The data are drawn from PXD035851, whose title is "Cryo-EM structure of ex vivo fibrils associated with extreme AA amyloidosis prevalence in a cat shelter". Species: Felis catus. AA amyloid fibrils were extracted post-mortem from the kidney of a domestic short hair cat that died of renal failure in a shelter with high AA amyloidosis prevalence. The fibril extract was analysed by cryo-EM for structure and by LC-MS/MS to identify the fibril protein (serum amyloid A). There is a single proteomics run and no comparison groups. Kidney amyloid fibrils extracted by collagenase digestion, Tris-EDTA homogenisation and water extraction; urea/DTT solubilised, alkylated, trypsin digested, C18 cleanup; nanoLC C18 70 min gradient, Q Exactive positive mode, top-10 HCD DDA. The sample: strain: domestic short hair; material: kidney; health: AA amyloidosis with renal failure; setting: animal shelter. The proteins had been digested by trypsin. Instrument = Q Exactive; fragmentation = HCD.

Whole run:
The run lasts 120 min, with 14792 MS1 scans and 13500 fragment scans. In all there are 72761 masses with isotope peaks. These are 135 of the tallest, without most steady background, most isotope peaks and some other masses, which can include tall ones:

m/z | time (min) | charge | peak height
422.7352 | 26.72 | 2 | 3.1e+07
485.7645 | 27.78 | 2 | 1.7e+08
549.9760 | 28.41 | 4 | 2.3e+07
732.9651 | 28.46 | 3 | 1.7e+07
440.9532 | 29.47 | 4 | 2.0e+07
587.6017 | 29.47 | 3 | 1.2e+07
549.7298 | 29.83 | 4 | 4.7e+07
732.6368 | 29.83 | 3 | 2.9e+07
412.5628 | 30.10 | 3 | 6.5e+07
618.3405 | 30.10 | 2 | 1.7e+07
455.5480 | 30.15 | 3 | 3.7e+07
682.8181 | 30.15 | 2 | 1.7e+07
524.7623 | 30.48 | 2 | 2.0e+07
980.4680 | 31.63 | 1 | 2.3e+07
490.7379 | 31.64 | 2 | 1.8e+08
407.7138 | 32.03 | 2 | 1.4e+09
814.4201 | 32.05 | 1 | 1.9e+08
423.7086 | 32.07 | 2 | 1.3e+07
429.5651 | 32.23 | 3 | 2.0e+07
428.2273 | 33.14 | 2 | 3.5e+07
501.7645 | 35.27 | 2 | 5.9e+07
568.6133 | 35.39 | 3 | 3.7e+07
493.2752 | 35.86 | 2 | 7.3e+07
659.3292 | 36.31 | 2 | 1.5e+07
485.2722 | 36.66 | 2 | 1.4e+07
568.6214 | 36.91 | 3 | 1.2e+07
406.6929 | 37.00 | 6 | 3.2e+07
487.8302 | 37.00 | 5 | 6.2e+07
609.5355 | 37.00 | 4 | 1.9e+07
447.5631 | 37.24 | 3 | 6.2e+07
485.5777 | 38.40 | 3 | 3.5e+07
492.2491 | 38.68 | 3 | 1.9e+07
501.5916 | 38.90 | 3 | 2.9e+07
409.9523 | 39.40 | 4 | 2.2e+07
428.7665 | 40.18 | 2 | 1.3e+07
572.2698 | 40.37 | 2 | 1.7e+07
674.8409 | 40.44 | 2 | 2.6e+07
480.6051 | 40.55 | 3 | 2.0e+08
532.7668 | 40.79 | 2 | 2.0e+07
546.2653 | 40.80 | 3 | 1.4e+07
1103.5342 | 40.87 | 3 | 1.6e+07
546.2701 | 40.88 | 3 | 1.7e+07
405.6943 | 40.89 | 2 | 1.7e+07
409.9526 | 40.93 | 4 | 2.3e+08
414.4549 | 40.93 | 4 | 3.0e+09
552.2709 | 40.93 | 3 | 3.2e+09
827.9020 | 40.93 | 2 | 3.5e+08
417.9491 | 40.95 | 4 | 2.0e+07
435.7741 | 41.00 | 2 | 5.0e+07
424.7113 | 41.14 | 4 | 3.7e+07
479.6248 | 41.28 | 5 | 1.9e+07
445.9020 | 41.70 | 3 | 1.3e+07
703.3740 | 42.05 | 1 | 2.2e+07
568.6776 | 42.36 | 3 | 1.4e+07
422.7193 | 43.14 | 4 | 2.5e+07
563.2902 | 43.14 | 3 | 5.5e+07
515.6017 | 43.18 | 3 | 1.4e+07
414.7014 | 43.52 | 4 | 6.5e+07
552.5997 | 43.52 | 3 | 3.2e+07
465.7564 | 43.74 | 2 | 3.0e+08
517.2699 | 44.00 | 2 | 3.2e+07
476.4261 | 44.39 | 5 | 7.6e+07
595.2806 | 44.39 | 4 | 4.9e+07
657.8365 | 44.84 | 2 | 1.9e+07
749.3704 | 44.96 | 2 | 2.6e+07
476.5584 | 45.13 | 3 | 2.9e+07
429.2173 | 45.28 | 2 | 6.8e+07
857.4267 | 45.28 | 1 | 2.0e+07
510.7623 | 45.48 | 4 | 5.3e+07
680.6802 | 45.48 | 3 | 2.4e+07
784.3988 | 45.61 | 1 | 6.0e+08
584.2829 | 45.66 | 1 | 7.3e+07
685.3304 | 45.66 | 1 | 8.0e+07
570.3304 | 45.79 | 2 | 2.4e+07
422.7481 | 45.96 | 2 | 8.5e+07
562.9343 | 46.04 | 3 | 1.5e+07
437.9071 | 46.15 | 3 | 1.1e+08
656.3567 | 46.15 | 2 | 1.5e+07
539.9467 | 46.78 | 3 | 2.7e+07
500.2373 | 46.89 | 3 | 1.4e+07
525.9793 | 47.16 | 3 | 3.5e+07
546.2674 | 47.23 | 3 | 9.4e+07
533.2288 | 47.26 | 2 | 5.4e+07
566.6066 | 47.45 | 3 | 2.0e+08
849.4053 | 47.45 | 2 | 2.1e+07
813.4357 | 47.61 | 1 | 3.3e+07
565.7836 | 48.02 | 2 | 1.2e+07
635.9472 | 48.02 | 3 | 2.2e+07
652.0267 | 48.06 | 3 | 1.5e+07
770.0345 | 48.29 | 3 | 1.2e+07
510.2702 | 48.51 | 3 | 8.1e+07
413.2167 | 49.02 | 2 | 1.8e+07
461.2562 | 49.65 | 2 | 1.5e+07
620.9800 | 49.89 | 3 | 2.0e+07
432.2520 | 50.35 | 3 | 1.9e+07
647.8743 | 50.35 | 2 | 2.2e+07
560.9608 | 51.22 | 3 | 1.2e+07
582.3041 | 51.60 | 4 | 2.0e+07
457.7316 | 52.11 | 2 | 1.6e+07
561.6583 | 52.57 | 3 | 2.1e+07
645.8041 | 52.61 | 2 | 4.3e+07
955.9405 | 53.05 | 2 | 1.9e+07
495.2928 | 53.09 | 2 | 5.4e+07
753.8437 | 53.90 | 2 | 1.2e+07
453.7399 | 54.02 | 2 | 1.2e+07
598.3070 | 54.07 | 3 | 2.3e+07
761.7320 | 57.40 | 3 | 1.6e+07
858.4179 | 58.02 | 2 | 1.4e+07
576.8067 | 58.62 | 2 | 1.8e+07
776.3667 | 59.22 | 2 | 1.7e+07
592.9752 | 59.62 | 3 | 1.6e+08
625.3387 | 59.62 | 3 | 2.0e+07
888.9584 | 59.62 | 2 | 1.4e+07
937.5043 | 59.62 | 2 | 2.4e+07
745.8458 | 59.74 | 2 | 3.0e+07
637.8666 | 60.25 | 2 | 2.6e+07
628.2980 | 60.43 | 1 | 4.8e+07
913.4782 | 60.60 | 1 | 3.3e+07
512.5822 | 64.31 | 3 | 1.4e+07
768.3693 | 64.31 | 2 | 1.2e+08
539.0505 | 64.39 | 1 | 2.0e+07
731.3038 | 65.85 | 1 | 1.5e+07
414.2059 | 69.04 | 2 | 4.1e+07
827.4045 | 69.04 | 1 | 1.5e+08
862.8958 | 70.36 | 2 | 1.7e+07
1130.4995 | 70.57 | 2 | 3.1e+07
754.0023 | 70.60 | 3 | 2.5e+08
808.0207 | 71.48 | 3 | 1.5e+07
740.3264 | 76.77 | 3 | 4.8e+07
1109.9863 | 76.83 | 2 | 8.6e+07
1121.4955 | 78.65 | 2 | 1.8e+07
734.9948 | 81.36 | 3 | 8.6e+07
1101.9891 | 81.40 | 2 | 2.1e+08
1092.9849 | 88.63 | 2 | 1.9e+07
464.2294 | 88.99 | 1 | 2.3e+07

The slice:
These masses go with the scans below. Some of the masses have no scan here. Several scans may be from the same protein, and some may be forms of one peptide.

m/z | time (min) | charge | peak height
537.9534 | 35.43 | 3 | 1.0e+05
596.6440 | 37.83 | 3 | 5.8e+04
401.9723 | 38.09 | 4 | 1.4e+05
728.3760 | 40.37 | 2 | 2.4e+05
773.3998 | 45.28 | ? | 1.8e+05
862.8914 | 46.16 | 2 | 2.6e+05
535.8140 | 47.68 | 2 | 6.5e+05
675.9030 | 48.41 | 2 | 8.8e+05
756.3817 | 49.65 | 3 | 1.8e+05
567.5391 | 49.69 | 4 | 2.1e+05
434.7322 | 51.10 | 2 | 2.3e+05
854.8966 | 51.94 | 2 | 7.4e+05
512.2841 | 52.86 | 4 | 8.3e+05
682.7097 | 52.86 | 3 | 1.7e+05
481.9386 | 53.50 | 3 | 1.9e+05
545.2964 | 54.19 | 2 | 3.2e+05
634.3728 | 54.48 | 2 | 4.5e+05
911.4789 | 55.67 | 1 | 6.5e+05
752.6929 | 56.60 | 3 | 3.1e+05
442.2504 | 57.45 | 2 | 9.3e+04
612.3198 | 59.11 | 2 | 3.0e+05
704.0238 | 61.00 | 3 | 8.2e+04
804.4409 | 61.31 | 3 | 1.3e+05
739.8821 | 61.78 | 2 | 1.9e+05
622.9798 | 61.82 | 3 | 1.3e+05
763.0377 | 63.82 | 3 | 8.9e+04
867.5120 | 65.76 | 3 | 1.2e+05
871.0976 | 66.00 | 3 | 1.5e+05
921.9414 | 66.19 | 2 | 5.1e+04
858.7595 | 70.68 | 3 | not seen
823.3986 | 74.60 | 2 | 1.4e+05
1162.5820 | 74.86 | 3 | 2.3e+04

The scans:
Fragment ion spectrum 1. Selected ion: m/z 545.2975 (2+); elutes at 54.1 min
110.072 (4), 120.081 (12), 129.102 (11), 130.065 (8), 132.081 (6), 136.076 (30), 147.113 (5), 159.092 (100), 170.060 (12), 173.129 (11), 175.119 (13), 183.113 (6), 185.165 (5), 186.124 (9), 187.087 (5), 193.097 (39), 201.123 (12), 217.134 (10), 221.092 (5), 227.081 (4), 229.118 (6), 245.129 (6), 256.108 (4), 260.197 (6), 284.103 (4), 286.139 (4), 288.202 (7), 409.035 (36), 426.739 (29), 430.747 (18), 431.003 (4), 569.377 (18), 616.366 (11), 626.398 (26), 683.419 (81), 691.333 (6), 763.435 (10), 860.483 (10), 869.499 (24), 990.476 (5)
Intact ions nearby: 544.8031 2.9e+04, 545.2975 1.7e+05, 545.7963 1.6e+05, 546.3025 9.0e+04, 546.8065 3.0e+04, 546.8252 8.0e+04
Peptide: GYWGGPAILR
Confidence: 0.99
From: FAD/NAD(P)-binding domain-containing protein (CBLIF, A0ABI7X8H4)
Peak assignments: Y immonium at 136.076, W immonium at 159.092, y1 at 175.119, a2 at 193.097, b2 at 221.092, y2 at 288.202, y8-NH3²⁺ at 426.739, y5 at 569.377, y6 at 626.398, y7 at 683.419, y8 at 869.499

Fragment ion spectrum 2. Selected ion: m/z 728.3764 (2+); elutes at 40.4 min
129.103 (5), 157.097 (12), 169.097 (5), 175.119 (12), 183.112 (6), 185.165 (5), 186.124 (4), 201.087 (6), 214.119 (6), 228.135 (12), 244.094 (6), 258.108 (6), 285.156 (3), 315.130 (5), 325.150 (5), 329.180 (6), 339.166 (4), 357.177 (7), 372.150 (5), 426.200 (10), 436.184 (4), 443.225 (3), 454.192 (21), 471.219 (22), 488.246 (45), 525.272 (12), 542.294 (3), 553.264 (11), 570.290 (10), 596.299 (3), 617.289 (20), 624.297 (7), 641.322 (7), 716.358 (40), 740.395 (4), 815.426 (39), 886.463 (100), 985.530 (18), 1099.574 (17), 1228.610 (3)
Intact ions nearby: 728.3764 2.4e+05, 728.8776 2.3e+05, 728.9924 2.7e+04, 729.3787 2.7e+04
Peptide: VGAENVAVVEPSER
Confidence: 0.99
From: FAD/NAD(P)-binding domain-containing protein (CBLIF, A0ABI7X8H4)
Peak assignments: a2 at 129.103, b2 at 157.097, y1 at 175.119, internal NV-CO at 186.124, internal AE at 201.087, internal NV at 214.119, b3 at 228.135, internal EN at 244.094, internal GAE at 258.108, internal NVA at 285.156, internal AEN at 315.130, a4 at 329.180, b4-H2O at 339.166, b4 at 357.177, internal GAEN at 372.150, a5 at 443.225, b5-NH3 at 454.192, b5 at 471.219, y4 at 488.246, a6 at 542.294, b6-NH3 at 553.264, b6 at 570.290, y5 at 617.289, b7-NH3 at 624.297, b7 at 641.322, y6 at 716.358, b8 at 740.395, y7 at 815.426, y8 at 886.463, y9 at 985.530, y10 at 1099.574, y11 at 1228.610

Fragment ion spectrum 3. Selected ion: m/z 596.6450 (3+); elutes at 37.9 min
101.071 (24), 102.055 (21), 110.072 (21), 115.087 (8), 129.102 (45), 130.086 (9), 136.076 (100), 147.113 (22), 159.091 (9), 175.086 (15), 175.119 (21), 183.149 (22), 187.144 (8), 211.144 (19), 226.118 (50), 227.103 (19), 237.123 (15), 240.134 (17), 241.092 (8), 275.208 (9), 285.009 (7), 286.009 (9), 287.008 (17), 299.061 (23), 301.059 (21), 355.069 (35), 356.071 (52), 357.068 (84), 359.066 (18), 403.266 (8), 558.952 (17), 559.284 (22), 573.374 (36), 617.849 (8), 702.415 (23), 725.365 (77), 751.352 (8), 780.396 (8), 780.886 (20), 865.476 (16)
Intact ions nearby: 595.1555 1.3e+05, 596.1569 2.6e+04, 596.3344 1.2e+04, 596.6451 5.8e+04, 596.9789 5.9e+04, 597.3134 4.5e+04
Peptide: LPQPEEGATYEGIQKK
Confidence: 0.85
Lower-ranked matches: IPQPEEGATYEGIQKK, 0.10
From: 10-formyltetrahydrofolate dehydrogenase (ALDH1L1, A0ABI7XFW3)
Peak assignments, taking the likeliest candidate: Q immonium at 101.071, E immonium at 102.055, y1-H2O at 129.102, y1-NH3 at 130.086, Y immonium at 136.076, y1 at 147.113, a2 at 183.149, b2 at 211.144, y2 at 275.208, y3 at 403.266, y15³⁺ at 558.952, y15³⁺ iso1 at 559.284, y5 at 573.374, y6 at 702.415, y13²⁺ at 725.365, y14-H2O²⁺ at 780.396, y14-NH3²⁺ at 780.886, y7 at 865.476

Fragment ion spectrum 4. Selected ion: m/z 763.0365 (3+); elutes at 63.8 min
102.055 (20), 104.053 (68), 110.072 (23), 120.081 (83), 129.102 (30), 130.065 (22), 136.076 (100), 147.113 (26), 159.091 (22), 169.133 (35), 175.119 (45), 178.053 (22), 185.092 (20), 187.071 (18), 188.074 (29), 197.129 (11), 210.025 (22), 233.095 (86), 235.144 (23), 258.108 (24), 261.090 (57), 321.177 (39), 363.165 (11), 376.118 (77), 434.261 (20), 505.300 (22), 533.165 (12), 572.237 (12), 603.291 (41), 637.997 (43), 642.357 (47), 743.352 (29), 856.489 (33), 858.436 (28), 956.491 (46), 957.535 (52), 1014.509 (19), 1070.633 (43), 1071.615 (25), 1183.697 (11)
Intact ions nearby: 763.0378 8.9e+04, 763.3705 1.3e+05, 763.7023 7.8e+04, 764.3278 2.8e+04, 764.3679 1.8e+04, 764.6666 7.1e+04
Peptide: MEDPVC(cam)ENEILTTLHAISSK
Confidence: 0.99
From: Glycine cleavage system P protein (GLDC, A0ABI7X759)
Peak assignments: E immonium at 102.055, M immonium at 104.053, H immonium at 110.072, y1-H2O at 129.102, y1 at 147.113, internal PV-CO at 169.133, internal PV at 197.129, a2 at 233.095, b2 at 261.090, y3 at 321.177, b3 at 376.118, y4 at 434.261, y5 at 505.300, internal C(cam)ENE at 533.165, b5 at 572.237, y17³⁺ at 637.997, y6 at 642.357, y8 at 856.489, y15²⁺ at 858.436, y17²⁺ at 956.491, y9 at 957.535, y11 at 1183.697

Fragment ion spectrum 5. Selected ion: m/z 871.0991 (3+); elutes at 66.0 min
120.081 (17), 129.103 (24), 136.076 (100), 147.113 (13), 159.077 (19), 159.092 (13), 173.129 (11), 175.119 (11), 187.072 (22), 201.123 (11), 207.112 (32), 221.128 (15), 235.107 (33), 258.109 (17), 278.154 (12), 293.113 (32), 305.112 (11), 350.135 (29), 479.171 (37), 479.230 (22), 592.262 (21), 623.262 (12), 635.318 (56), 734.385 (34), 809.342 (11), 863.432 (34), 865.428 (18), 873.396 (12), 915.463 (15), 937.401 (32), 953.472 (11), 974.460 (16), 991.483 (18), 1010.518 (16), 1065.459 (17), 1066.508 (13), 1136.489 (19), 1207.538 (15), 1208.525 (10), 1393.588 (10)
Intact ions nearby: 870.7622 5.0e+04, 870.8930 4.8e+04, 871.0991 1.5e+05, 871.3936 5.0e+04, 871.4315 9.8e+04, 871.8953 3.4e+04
Peptide: DAYELLKDKWDELQEVGVSNMK isolated at M+1
Confidence: 0.99
From: Podocalyxin (PODXL, A0ABI7WQR9)
Peak assignments: y1-H2O at 129.103, Y immonium at 136.076, y1 at 147.113, a2 at 159.077, W immonium at 159.092, b2 at 187.072, internal AY-CO at 207.112, internal AY at 235.107, internal QE at 258.109, y2 at 278.154, internal YE at 293.113, b3 at 350.135, y4 at 479.230, b5 at 592.262, y6 at 635.318, y7 at 734.385, y8 at 863.432, b14-H2O²⁺ at 865.428, y16²⁺ at 953.472, y9-NH3 at 974.460, y9 at 991.483

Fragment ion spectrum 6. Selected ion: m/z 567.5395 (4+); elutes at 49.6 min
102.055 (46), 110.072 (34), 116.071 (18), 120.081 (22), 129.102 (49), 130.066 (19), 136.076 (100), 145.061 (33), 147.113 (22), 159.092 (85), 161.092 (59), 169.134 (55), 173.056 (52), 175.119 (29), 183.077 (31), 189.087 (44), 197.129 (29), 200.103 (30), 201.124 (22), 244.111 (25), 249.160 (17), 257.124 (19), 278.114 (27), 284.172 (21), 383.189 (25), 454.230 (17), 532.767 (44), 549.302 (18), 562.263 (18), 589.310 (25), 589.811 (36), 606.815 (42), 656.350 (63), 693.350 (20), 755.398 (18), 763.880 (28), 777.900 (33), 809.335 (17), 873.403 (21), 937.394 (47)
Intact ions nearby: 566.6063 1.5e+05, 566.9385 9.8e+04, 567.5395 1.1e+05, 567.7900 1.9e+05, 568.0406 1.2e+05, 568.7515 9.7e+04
Peptide: TSPVADAAGWVDVDKETLQHK
Confidence: 0.90
From: FAD/NAD(P)-binding domain-containing protein (CBLIF, A0ABI7X8H4)
Peak assignments: E immonium at 102.055, H immonium at 110.072, y1-H2O at 129.102, y1 at 147.113, W immonium at 159.092, a2 at 161.092, b2 at 189.087, internal AAG at 200.103, y2 at 284.172, internal PVADA at 454.230, y9²⁺ at 549.302, y10²⁺ at 606.815, y11²⁺ at 656.350, y13²⁺ at 777.900

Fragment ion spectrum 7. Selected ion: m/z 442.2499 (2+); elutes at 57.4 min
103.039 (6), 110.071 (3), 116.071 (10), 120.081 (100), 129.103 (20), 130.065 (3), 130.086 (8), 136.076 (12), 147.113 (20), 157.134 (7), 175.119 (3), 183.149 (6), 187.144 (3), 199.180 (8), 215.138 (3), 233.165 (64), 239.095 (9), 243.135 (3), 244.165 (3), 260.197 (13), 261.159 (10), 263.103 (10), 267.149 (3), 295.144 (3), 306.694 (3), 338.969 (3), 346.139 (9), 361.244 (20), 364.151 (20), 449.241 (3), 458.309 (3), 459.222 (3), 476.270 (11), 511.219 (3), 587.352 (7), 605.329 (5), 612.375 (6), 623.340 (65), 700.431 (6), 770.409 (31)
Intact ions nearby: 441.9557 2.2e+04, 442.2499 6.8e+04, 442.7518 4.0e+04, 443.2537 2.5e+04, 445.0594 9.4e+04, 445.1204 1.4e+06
Peptide: LFFDTLK
Confidence: 0.99
From: Glycine cleavage system P protein (GLDC, A0ABI7X759)
Peak assignments: F immonium at 120.081, y1-H2O at 129.103, y1-NH3 at 130.086, y1 at 147.113, internal TL-CO at 187.144, internal TL at 215.138, a2 at 233.165, y2 at 260.197, b2 at 261.159, internal FD at 263.103, internal FF-CO at 267.149, internal FF at 295.144, internal FDT-H2O at 346.139, y3 at 361.244, internal FDT at 364.151, y4 at 476.270, internal FFDT at 511.219, y5-H2O at 605.329, y5 at 623.340, y6 at 770.409

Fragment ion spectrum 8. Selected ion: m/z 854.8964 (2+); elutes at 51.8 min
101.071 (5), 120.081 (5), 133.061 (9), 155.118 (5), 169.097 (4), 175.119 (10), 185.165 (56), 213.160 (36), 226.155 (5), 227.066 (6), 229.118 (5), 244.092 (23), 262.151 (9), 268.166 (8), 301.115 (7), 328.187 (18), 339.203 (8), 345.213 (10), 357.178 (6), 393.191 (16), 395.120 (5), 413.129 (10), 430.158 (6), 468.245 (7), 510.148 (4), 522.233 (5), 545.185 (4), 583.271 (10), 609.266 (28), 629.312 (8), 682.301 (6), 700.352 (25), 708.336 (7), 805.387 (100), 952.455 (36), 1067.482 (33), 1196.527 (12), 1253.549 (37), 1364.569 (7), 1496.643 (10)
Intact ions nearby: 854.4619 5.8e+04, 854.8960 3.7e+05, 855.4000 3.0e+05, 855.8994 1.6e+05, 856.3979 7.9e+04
Peptide: VLDQGEDFPVSEMSR
Confidence: 0.99
From: Endoplasmic reticulum resident protein 29 (ERP29, A0ABI8AEB0)
Peak assignments: Q immonium at 101.071, F immonium at 120.081, y1 at 175.119, a2 at 185.165, b2 at 213.160, internal LD at 229.118, internal DQ at 244.092, y2 at 262.151, internal DQG at 301.115, b3 at 328.187, internal LDQ at 357.178, y3 at 393.191, internal DQGE at 430.158, y4 at 522.233, y5 at 609.266, y12-H2O²⁺ at 682.301, y6 at 708.336, y7 at 805.387, y8 at 952.455, y9 at 1067.482, y10 at 1196.527, y11 at 1253.549, y12-NH3 at 1364.569, y13 at 1496.643

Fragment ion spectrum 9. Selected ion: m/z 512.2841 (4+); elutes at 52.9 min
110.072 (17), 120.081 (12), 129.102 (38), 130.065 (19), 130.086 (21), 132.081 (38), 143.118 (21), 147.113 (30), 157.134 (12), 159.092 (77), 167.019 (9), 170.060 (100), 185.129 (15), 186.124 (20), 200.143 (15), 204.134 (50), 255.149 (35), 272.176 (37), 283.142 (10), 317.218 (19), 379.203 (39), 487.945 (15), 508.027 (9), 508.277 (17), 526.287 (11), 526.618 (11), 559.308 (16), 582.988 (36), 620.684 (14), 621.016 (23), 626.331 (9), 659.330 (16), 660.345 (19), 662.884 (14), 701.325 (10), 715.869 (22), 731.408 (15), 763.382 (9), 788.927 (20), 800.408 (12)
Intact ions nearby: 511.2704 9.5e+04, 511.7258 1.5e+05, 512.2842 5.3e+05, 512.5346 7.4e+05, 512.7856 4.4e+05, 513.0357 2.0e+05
Peptide: WLAVDHDNVRPDVVLLGK
Confidence: 0.99
From: Ornithine aminotransferase (OAT, A0ABI7WPD1)
Peak assignments: H immonium at 110.072, y1-H2O at 129.102, y1-NH3 at 130.086, y1 at 147.113, internal LA-CO at 157.134, W immonium at 159.092, internal LA at 185.129, y2-H2O at 186.124, y2 at 204.134, a2 at 272.176, y3 at 317.218, y13³⁺ at 487.945, prec-NH3⁴⁺ at 508.027, prec-NH3⁴⁺ iso1 at 508.277, y14³⁺ at 526.287, y14³⁺ iso1 at 526.618, y15³⁺ at 559.308, y16³⁺ at 582.988, y17³⁺ at 620.684, y17³⁺ iso1 at 621.016, y12²⁺ at 662.884, b12-NH3²⁺ at 701.325, y13²⁺ at 731.408, y14²⁺ at 788.927

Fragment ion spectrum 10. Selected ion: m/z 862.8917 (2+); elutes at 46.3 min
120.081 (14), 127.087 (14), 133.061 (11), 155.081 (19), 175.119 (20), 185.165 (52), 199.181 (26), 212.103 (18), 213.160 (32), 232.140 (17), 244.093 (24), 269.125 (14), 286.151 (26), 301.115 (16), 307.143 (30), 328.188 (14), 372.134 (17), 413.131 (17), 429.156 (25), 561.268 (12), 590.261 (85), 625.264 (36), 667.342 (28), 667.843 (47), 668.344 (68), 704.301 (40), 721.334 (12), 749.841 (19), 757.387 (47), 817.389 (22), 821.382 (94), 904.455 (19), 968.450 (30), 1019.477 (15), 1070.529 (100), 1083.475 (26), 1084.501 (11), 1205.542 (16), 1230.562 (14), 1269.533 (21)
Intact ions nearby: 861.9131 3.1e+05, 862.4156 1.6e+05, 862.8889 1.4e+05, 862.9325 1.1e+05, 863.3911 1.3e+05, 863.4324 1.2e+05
Relative to scan 8, the neutral mass is about 15.99 Da heavier. The peaks in common include that scan's b2, b3 and y1. Moved by the same mass: that scan's y5 to 625.264, y7 to 821.382, y8 to 968.450, y9 to 1083.475, y11 to 1269.533.
Peptide: VLDQGEDFPVSEM(ox)SR
Confidence: 0.99
From: Endoplasmic reticulum resident protein 29 (ERP29, A0ABI8AEB0)
Peak assignments: F immonium at 120.081, y1 at 175.119, a2 at 185.165, b2 at 213.160, internal DQG at 301.115, b3 at 328.188, y5 at 625.264, y7-CH4SO at 757.387, y7 at 821.382, y8-CH4SO at 904.455, y8 at 968.450, y9-CH4SO at 1019.477, y9 at 1083.475, y11-CH4SO at 1205.542, y11 at 1269.533

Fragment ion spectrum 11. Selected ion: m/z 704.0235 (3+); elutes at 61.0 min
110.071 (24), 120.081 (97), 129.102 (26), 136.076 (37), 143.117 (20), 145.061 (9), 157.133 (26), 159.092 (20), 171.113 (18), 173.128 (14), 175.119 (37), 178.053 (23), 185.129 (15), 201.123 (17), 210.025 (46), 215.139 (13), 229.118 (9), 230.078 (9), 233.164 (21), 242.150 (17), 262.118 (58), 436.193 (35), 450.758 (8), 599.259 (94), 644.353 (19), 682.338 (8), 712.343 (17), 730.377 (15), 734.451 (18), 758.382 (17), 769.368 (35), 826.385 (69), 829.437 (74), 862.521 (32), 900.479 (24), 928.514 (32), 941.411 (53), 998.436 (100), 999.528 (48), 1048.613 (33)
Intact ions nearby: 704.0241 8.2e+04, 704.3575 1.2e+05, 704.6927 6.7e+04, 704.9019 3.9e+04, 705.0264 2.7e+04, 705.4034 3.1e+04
Peptide: VFFHLNAVALGDGGLYTC(cam)R
Confidence: 0.99
From: Ig-like domain-containing protein (A1BG, A0ABI8APP3)
Peak assignments: H immonium at 110.071, F immonium at 120.081, Y immonium at 136.076, internal AV-CO at 143.117, internal AL-CO at 157.133, internal AV at 171.113, y1 at 175.119, internal AL at 185.129, internal GDG at 230.078, internal AVA at 242.150, y3 at 436.193, y4 at 599.259, b5 at 644.353, y5 at 712.343, y6 at 769.368, y7 at 826.385, b7 at 829.437, b8 at 928.514, y8 at 941.411, y9 at 998.436, b9 at 999.528

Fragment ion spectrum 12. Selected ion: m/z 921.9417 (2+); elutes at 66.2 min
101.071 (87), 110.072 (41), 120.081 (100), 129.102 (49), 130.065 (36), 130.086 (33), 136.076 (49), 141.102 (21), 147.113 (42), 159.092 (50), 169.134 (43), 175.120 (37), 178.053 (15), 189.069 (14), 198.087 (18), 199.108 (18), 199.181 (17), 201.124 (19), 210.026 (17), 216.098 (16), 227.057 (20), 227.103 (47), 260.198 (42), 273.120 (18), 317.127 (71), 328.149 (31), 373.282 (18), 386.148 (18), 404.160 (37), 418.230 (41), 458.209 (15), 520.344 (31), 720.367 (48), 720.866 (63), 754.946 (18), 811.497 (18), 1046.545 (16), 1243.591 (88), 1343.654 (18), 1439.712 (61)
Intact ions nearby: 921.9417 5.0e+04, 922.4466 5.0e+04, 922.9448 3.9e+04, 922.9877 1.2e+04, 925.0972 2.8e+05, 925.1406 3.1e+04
Peptide: MGQSPVGDDC(cam)LYFLLK
Confidence: 0.99
From: Nicotinamide N-methyltransferase (NNMT, A0ABI7ZDY4)
Peak assignments: Q immonium at 101.071, F immonium at 120.081, y1-H2O at 129.102, y1-NH3 at 130.086, Y immonium at 136.076, y1 at 147.113, b2 at 189.069, internal QS-H2O at 198.087, internal QS at 216.098, y2 at 260.198, internal GQS at 273.120, b3 at 317.127, y3 at 373.282, b4-H2O at 386.148, b4 at 404.160, y4 at 520.344, y12²⁺ at 720.367, y12²⁺ iso1 at 720.866, y10 at 1243.591, y12 at 1439.712

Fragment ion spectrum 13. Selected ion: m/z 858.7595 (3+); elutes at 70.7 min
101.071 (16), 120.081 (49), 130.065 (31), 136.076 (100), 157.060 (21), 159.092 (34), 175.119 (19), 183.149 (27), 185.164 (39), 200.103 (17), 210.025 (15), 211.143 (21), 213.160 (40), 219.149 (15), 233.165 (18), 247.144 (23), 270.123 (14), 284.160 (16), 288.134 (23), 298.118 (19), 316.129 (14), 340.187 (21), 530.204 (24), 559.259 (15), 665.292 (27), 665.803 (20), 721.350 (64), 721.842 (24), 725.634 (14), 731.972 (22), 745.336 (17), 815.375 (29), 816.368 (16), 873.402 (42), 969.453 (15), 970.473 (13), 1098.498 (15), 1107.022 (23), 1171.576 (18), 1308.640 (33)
Peptide: VILAEFDYNAQPLETFPFDQSK isolated at M+2
Confidence: 0.60
From: FAD/NAD(P)-binding domain-containing protein (CBLIF, A0ABI7X8H4), if the peptide is right
Peak assignments: Q immonium at 101.071, F immonium at 120.081, Y immonium at 136.076, a2 at 185.164, b2 at 213.160, internal PLE at 340.187, y6 at 721.350, y8 at 969.453, y9 at 1098.498, y20-H2O²⁺ at 1171.576, y11 at 1308.640

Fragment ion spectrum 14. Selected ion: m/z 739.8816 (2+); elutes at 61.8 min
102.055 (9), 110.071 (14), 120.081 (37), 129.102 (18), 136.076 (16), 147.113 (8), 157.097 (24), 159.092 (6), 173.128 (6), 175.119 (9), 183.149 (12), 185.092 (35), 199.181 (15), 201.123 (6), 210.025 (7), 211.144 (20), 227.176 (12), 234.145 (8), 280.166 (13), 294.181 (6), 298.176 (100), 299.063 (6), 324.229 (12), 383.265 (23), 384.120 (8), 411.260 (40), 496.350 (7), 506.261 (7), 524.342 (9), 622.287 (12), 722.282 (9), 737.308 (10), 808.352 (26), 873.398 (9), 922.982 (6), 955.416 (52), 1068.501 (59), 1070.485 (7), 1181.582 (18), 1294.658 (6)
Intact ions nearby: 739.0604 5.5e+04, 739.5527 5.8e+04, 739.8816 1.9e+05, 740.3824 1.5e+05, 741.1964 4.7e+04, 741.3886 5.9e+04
Peptide: SPLIIFADC(cam)DLSK
Confidence: 0.99
From: 10-formyltetrahydrofolate dehydrogenase (ALDH1L1, A0ABI7XFW3)
Peak assignments: F immonium at 120.081, y1-H2O at 129.102, y1 at 147.113, a2 at 157.097, internal LS-CO at 173.128, internal PL-CO at 183.149, b2 at 185.092, internal LI-CO at 199.181, internal LS at 201.123, internal PL at 211.144, internal LI at 227.176, y2 at 234.145, b3-H2O at 280.166, b3 at 298.176, internal PLI at 324.229, a4 at 383.265, b4 at 411.260, a5 at 496.350, b5 at 524.342, y5 at 622.287, y6 at 737.308, y7 at 808.352, y8 at 955.416, y9 at 1068.501, y10 at 1181.582, y11 at 1294.658

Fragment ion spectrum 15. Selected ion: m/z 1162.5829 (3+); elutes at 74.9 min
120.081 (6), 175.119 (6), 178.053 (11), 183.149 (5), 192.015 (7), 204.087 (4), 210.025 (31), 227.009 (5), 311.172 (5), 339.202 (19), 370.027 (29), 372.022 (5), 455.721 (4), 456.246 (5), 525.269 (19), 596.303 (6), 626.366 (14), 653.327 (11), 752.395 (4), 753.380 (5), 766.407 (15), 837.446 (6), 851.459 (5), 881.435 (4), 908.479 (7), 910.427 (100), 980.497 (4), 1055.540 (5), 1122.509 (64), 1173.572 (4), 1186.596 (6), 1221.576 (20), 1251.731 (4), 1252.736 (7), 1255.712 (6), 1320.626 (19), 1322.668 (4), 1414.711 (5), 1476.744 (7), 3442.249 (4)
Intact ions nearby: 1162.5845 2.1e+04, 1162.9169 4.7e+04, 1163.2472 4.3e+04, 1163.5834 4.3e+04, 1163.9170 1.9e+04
Peptide: VLQDPNVAAFMVEPIQGEAGVVVPDPGYMMGVR
Confidence: 0.90
From: Ornithine aminotransferase (OAT, A0ABI7WPD1)
Peak assignments: F immonium at 120.081, y1 at 175.119, internal PNV at 311.172, internal PIQ at 339.202, y8²⁺ at 455.721, b4 at 456.246, internal PIQGE at 525.269, internal PIQGEA at 596.303, b7 at 766.407, b8 at 837.446, b9 at 908.479, y8 at 910.427, b10 at 1055.540, y10 at 1122.509, b11 at 1186.596, y11 at 1221.576, y12 at 1320.626, b13 at 1414.711, y14 at 1476.744

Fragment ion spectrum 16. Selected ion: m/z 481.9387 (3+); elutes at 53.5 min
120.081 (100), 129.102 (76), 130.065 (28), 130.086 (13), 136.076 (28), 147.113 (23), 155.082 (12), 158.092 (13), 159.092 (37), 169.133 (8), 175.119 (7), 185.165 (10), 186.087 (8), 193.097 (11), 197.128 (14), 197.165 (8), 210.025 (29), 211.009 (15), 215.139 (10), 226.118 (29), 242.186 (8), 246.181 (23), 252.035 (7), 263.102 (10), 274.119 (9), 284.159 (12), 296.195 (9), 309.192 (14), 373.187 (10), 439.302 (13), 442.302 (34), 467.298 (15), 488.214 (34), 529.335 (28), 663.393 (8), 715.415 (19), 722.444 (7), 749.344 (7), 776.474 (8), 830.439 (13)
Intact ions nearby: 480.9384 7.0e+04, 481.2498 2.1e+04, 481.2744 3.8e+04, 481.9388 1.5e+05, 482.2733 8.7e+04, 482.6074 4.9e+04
Peptide: KIPGAFDWSPVVK
Confidence: 0.99
From: Nicotinamide N-methyltransferase (NNMT, A0ABI7ZDY4)
Peak assignments: F immonium at 120.081, y1-H2O at 129.102, y1-NH3 at 130.086, y1 at 147.113, internal PG at 155.082, W immonium at 159.092, internal PV-CO at 169.133, internal PV at 197.128, internal PGA at 226.118, b2 at 242.186, y2 at 246.181, internal FD at 263.102, internal WS at 274.119, internal SPV at 284.159, internal PVV at 296.195, internal PGAF at 373.187, a5 at 439.302, y4 at 442.302, b5 at 467.298, internal PGAFD at 488.214, y5 at 529.335, y6 at 715.415, y7 at 830.439

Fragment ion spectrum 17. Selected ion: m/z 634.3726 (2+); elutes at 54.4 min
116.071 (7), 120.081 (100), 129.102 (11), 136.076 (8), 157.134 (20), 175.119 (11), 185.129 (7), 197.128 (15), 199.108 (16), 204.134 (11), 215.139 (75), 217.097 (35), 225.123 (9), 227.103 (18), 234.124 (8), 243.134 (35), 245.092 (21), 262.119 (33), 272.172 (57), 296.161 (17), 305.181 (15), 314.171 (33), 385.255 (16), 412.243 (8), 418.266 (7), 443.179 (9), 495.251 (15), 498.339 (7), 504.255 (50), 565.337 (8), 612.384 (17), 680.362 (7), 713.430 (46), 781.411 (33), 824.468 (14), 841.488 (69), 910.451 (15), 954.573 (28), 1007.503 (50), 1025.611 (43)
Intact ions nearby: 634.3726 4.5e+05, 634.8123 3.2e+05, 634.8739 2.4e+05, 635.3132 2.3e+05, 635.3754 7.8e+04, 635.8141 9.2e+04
Peptide: EIAIQTNLLPR
Confidence: 0.99
From: Podocalyxin (PODXL, A0ABI7WQR9)
Peak assignments: internal IA-CO at 157.134, y1 at 175.119, internal IA at 185.129, a2 at 215.139, b2-H2O at 225.123, b2 at 243.134, y2 at 272.172, b3-H2O at 296.161, b3 at 314.171, y3 at 385.255, y7-H2O²⁺ at 412.243, y4 at 498.339, y5 at 612.384, y6 at 713.430, y7-NH3 at 824.468, y7 at 841.488, y8 at 954.573, y9 at 1025.611
Likely co-fragmented peptide: FNPETDFLTGK, 2+, precursor 634.81. Ions: y2 at 204.134, b2 at 262.119, y3 at 305.181, y4 at 418.266, y5 at 565.337, y6 at 680.362, y7 at 781.411, y8 at 910.451, y9 at 1007.503

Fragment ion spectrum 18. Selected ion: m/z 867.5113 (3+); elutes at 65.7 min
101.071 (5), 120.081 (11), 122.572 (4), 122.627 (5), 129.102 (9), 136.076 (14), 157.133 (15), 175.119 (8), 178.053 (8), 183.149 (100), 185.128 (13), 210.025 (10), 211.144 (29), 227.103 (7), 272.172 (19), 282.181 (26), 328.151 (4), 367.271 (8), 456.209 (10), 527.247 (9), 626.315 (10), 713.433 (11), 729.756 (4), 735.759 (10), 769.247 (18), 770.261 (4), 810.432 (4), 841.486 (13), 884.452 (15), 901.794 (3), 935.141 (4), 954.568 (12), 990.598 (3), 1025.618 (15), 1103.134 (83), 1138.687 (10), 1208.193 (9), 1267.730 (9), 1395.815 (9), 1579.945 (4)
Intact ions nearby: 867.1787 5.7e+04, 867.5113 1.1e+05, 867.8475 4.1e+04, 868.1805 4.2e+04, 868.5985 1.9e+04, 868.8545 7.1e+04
Peptide: LAPIPETQAVAIKEIAIQTNLLPR isolated at M+1
Confidence: 0.99
From: Podocalyxin (PODXL, A0ABI7WQR9)
Peak assignments: Q immonium at 101.071, a2 at 157.133, y1 at 175.119, internal PI-CO at 183.149, b2 at 185.128, internal PI at 211.144, internal PE at 227.103, y2 at 272.172, b3 at 282.181, internal PET at 328.151, internal PETQ at 456.209, internal PETQA at 527.247, internal PETQAV at 626.315, y6 at 713.433, y7 at 841.486, y8 at 954.568, y9 at 1025.618, y20²⁺ at 1103.134, y10 at 1138.687, y22²⁺ at 1208.193, y11 at 1267.730, y12 at 1395.815, y14 at 1579.945

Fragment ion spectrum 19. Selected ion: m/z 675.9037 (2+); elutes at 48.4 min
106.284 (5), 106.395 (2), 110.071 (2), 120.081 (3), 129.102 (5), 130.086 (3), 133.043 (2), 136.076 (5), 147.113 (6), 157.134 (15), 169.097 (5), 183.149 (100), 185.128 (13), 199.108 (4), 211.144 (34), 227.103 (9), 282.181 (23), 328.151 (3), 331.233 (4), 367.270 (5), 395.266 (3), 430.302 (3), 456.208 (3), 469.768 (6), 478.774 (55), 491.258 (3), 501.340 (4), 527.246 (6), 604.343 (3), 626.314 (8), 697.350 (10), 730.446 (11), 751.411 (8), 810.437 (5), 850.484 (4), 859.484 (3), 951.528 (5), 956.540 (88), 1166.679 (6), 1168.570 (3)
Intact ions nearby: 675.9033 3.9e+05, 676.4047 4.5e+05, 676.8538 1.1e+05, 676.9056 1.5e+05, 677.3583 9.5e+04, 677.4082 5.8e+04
Peptide: LAPIPETQAVAIK
Confidence: 0.99
From: Podocalyxin (PODXL, A0ABI7WQR9)
Peak assignments: y1-H2O at 129.102, y1-NH3 at 130.086, y1 at 147.113, a2 at 157.134, internal AP at 169.097, internal PI-CO at 183.149, b2 at 185.128, internal PE-CO at 199.108, internal PI at 211.144, internal PE at 227.103, b3 at 282.181, internal PET at 328.151, y3 at 331.233, a4 at 367.270, b4 at 395.266, y4 at 430.302, internal PETQ at 456.208, y9-H2O²⁺ at 469.768, y9²⁺ at 478.774, y5 at 501.340, internal PETQA at 527.246, internal PETQAV at 626.314, y7 at 730.446, y8 at 859.484, y9 at 956.540, y11 at 1166.679
Likely co-fragmented peptide: LAGC(cam)TVFITGASR, 2+, precursor 676.85. Ions: y5 at 491.258, y6 at 604.343, y7 at 751.411, y8 at 850.484, y9 at 951.528, y11 at 1168.570

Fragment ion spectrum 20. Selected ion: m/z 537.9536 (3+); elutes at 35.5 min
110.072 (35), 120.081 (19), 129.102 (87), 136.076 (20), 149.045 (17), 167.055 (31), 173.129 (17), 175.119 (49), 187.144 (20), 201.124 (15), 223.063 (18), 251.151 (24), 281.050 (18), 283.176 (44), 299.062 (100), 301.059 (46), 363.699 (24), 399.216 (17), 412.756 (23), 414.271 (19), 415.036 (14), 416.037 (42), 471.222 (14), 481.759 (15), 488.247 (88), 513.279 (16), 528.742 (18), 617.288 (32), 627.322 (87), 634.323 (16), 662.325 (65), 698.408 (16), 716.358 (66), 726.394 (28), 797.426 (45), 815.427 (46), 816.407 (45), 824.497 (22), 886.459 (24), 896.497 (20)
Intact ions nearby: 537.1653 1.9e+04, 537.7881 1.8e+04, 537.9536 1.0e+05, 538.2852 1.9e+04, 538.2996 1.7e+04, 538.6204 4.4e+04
Compared with scan 2, the neutral mass is about 156.10 Da heavier. Shared peaks include scan 2's y1, y4, y5, y6, y7 and y8. Moved by the same mass: scan 2's b4 to 513.279 (b5 here), b5 to 627.322 (b6 here), b6 to 726.394 (b7 here), b7 to 797.426 (b8 here), b8 to 896.497 (b9 here).
Peptide: RVGAENVAVVEPSER
Confidence: 0.99
From: FAD/NAD(P)-binding domain-containing protein (CBLIF, A0ABI7X8H4)
Peak assignments: b2-NH3²⁺ at 120.081, y1 at 175.119, b7²⁺ at 363.699, b8²⁺ at 399.216, y4-NH3 at 471.222, y4 at 488.247, b5 at 513.279, y5 at 617.288, b6 at 627.322, y6 at 716.358, b7 at 726.394, b8 at 797.426, y7 at 815.427, y8 at 886.459, b9 at 896.497

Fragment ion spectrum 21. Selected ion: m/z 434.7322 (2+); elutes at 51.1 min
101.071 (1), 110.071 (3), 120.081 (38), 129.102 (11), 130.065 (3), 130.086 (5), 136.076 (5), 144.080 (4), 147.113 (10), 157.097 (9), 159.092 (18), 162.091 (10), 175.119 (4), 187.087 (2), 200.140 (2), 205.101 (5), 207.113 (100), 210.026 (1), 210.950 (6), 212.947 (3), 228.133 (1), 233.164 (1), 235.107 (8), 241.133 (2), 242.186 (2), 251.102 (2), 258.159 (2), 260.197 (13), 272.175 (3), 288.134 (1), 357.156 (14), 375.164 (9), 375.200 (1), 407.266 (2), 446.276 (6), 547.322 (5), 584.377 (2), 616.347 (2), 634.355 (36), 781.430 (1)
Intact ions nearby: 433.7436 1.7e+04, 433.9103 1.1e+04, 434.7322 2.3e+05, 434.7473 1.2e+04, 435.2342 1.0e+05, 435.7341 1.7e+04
Peptide: SFSTWLK
Confidence: 0.99
From: a variant or close relative of FERM domain-containing protein (EZR, A0ABI7YAY9)
Peak assignments: F immonium at 120.081, y1-H2O at 129.102, y1-NH3 at 130.086, y1 at 147.113, W immonium at 159.092, a2 at 207.113, b2 at 235.107, y2-H2O at 242.186, y2 at 260.197, internal TW at 288.134, internal STW-H2O at 357.156, internal STW at 375.164, y3 at 446.276, y4 at 547.322, y5-H2O at 616.347, y5 at 634.355, y6 at 781.430

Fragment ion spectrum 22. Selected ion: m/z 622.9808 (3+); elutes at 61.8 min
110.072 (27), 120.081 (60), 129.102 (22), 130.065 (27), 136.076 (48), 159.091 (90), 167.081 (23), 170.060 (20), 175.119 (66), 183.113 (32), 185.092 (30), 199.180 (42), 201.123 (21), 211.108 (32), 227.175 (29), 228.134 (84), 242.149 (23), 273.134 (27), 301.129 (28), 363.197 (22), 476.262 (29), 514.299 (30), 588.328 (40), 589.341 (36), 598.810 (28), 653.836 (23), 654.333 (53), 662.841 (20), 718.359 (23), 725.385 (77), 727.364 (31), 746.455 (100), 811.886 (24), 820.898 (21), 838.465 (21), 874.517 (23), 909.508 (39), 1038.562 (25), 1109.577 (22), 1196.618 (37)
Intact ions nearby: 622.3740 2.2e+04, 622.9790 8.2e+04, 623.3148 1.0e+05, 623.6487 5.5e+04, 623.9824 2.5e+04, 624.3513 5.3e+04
Peptide: INWEQSAEAIHNWIR
Confidence: 0.99
From: 10-formyltetrahydrofolate dehydrogenase (ALDH1L1, A0ABI7XFW3)
Peak assignments: H immonium at 110.072, W immonium at 159.091, y1 at 175.119, b2-NH3 at 211.108, b2 at 228.134, internal NW-CO at 273.134, internal NW at 301.129, y5²⁺ at 363.197, y4 at 588.328, y10²⁺ at 598.810, y11-H2O²⁺ at 653.836, y11-NH3²⁺ at 654.333, y11²⁺ at 662.841, y12-H2O²⁺ at 718.359, y5 at 725.385, y12²⁺ at 727.364, y13-NH3²⁺ at 811.886, y6 at 838.465, y7 at 909.508, y9 at 1109.577, y10 at 1196.618

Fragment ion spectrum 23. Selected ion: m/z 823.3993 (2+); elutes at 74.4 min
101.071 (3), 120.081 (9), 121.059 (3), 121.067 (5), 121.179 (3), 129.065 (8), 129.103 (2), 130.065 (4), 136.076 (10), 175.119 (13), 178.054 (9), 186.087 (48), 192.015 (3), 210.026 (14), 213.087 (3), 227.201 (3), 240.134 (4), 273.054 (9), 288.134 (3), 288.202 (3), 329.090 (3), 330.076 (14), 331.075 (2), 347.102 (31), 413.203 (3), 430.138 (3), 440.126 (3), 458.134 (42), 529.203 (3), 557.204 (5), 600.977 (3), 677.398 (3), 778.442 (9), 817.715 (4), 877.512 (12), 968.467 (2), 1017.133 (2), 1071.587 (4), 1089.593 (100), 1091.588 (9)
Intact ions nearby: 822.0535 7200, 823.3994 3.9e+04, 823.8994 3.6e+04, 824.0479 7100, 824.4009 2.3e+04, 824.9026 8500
Peptide: C(pyrocam)EGQVPDVTFELLR
Confidence: 0.75
From: Ig-like domain-containing protein (A1BG, A0ABI8APP3), if the peptide is right
Peak assignments: Q immonium at 101.071, F immonium at 120.081, y1 at 175.119, internal GQ at 186.087, internal PD at 213.087, b2 at 273.054, y2 at 288.202, b3 at 330.076, internal PDVT at 413.203, a4 at 430.138, b4-H2O at 440.126, b4 at 458.134, b5 at 557.204, y5 at 677.398, y6 at 778.442, y7 at 877.512, y9-H2O at 1071.587, y9 at 1089.593

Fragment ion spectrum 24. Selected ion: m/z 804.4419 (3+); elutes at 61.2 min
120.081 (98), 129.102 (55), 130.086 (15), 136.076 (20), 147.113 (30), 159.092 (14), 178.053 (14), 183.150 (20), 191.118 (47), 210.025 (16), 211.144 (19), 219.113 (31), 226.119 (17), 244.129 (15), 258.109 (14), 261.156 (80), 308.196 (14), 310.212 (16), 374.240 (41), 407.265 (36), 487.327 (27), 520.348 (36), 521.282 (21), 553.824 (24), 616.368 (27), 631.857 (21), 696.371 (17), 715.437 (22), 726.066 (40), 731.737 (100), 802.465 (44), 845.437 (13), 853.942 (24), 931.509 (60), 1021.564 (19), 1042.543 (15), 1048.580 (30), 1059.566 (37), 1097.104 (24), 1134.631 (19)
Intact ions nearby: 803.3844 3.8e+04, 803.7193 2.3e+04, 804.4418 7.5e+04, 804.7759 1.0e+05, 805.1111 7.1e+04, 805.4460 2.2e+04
Peptide: FAPPLVIKEDEIQESVEIINK
Confidence: 0.99
From: Ornithine aminotransferase (OAT, A0ABI7WPD1)
Peak assignments: F immonium at 120.081, y1-H2O at 129.102, y1-NH3 at 130.086, y1 at 147.113, internal PL-CO at 183.150, a2 at 191.118, internal PL at 211.144, b2 at 219.113, y2-NH3 at 244.129, internal QE at 258.109, y2 at 261.156, internal PPL at 308.196, internal PLV at 310.212, y3 at 374.240, internal PPLV at 407.265, y4 at 487.327, internal PPLVI at 520.348, y9-H2O²⁺ at 521.282, y5 at 616.368, y6 at 715.437, y19³⁺ at 731.737, y7 at 802.465, y8 at 931.509, y9-NH3 at 1042.543, y18²⁺ at 1048.580, y9 at 1059.566, y19²⁺ at 1097.104

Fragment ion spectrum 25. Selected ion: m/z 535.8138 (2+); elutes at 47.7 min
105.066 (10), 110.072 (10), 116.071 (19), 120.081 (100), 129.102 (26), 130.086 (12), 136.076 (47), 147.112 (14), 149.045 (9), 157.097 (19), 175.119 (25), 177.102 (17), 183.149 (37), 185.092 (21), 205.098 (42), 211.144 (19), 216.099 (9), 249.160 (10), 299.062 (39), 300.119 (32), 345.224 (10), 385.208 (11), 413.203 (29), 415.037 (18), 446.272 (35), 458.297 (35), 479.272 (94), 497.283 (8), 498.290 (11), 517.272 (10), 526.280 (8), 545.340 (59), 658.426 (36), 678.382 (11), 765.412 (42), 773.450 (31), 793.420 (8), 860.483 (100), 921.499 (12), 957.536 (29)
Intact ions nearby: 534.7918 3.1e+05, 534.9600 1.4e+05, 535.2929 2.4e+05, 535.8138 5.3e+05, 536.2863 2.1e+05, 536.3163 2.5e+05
Peptide: LPSDIVTAVR
Confidence: 0.99
From: Ornithine aminotransferase (OAT, A0ABI7WPD1)
Peak assignments: internal PS-CO at 157.097, y1 at 175.119, a2 at 183.149, internal PS at 185.092, b2 at 211.144, internal PSD at 300.119, y3 at 345.224, a4 at 385.208, b4 at 413.203, y4 at 446.272, y9²⁺ at 479.272, y5 at 545.340, y6 at 658.426, y7 at 773.450, y8 at 860.483, y9 at 957.536

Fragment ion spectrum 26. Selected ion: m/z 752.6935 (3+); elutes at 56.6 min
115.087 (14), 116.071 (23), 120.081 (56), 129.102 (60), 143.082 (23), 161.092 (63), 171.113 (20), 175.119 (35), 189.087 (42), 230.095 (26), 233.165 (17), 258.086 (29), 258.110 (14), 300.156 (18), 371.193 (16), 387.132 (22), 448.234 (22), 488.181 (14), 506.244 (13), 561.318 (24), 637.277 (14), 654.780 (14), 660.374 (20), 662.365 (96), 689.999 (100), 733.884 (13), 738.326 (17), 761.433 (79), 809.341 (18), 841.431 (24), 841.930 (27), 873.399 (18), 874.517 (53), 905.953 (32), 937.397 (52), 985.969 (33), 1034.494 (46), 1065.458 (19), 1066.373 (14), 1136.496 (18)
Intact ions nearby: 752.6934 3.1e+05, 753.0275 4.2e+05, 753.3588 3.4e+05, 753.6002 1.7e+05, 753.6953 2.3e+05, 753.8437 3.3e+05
Peptide: TSPC(cam)ETNFSDDKLVTLLC(cam)R
Confidence: 0.99
From: Podocalyxin (PODXL, A0ABI7WQR9)
Peak assignments: F immonium at 120.081, a2 at 161.092, y1 at 175.119, b2 at 189.087, internal PC(cam)E at 387.132, y3 at 448.234, internal PC(cam)ET at 488.181, y4 at 561.318, y5 at 662.365, y17³⁺ at 689.999, y12²⁺ at 733.884, y6 at 761.433, y14²⁺ at 841.431, y14²⁺ iso1 at 841.930, y7 at 874.517, y15²⁺ at 905.953, y16²⁺ at 985.969, y17²⁺ at 1034.494

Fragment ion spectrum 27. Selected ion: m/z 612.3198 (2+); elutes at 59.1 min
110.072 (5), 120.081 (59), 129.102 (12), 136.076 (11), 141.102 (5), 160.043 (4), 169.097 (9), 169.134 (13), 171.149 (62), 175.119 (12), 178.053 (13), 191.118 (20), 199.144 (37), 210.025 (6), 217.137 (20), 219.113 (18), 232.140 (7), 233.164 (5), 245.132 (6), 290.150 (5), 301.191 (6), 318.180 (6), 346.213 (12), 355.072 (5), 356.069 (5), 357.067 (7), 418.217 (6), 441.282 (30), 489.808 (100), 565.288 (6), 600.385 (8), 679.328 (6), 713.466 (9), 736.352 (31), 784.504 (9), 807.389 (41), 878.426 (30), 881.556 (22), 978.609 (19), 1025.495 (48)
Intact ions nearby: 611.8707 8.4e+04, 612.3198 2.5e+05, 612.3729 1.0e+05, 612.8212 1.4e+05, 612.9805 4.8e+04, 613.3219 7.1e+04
Peptide: VVFAAGNFWGR
Confidence: 0.99
From: Ornithine aminotransferase (OAT, A0ABI7WPD1)
Peak assignments: F immonium at 120.081, a2 at 171.149, y1 at 175.119, internal FA-CO at 191.118, b2 at 199.144, internal FA at 219.113, y2 at 232.140, internal FAA at 290.150, internal VFA at 318.180, b3 at 346.213, y3 at 418.217, y4 at 565.288, y5 at 679.328, y6 at 736.352, y7 at 807.389, y8 at 878.426, y9 at 1025.495

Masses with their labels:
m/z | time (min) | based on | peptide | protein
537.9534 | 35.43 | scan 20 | RVGAENVAVVEPSER | CBLIF
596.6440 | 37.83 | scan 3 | LPQPEEGATYEGIQKK | ALDH1L1
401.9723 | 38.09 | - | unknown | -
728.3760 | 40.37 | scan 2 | VGAENVAVVEPSER | CBLIF
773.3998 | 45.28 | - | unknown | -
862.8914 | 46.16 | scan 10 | VLDQGEDFPVSEM(ox)SR | ERP29
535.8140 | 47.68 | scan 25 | LPSDIVTAVR | OAT
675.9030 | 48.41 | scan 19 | LAPIPETQAVAIK | PODXL
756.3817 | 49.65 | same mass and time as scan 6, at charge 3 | TSPVADAAGWVDVDKETLQHK | CBLIF
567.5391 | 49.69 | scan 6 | TSPVADAAGWVDVDKETLQHK | CBLIF
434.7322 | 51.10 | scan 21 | SFSTWLK | a variant or close relative of EZR
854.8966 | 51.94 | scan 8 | VLDQGEDFPVSEMSR | ERP29
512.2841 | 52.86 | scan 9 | WLAVDHDNVRPDVVLLGK | OAT
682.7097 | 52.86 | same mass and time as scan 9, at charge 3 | WLAVDHDNVRPDVVLLGK | OAT
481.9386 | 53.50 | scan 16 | KIPGAFDWSPVVK | NNMT
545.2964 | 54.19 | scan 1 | GYWGGPAILR | CBLIF
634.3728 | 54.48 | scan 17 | EIAIQTNLLPR | PODXL
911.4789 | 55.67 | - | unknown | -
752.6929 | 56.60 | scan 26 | TSPC(cam)ETNFSDDKLVTLLC(cam)R | PODXL
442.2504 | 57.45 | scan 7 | LFFDTLK | GLDC
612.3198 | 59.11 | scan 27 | VVFAAGNFWGR | OAT
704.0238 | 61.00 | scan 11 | VFFHLNAVALGDGGLYTC(cam)R | A1BG
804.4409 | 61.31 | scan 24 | FAPPLVIKEDEIQESVEIINK | OAT
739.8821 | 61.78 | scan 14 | SPLIIFADC(cam)DLSK | ALDH1L1
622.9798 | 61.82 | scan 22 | INWEQSAEAIHNWIR | ALDH1L1
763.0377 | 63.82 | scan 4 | MEDPVC(cam)ENEILTTLHAISSK | GLDC
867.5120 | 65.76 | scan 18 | LAPIPETQAVAIKEIAIQTNLLPR isolated at M+1 | PODXL
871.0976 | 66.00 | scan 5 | DAYELLKDKWDELQEVGVSNMK isolated at M+1 | PODXL
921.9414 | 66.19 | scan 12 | MGQSPVGDDC(cam)LYFLLK | NNMT
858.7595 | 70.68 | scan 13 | VILAEFDYNAQPLETFPFDQSK isolated at M+2 (uncertain) | CBLIF, if the peptide is right
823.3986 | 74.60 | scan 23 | C(pyrocam)EGQVPDVTFELLR (uncertain) | A1BG, if the peptide is right
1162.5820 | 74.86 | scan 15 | VLQDPNVAAFMVEPIQGEAGVVVPDPGYMMGVR | OAT

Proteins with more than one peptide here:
- Scans 1, 2, 6 and 20: 4 peptides of FAD/NAD(P)-binding domain-containing protein (CBLIF, A0ABI7X8H4). These scans cover residues 142-156, 383-403 and 510-519 of its 527 residues. Scan 13 may belong here too.
- Scans 3, 14 and 22: 3 peptides of 10-formyltetrahydrofolate dehydrogenase (ALDH1L1, A0ABI7XFW3). These scans cover residues 191-206, 211-225 and 678-690 of its 902 residues.
- Scans 4 and 7: 2 peptides of Glycine cleavage system P protein (GLDC, A0ABI7X759). These scans cover residues 106-125 and 432-438 of its 1019 residues.
- Scans 5, 17, 18, 19 and 26: 5 peptides of Podocalyxin (PODXL, A0ABI7WQR9). These scans cover residues 384-402 and 419-464 of its 578 residues.
- Scans 9, 15, 24, 25 and 27: 5 peptides of Ornithine aminotransferase (OAT, A0ABI7WPD1). These scans cover residues 170-180, 218-250, 323-340, 411-420 and 462-482 of its 487 residues.
- Scans 12 and 16: 2 peptides of Nicotinamide N-methyltransferase (NNMT, A0ABI7ZDY4). These scans cover residues 27-42 and 99-111 of its 263 residues.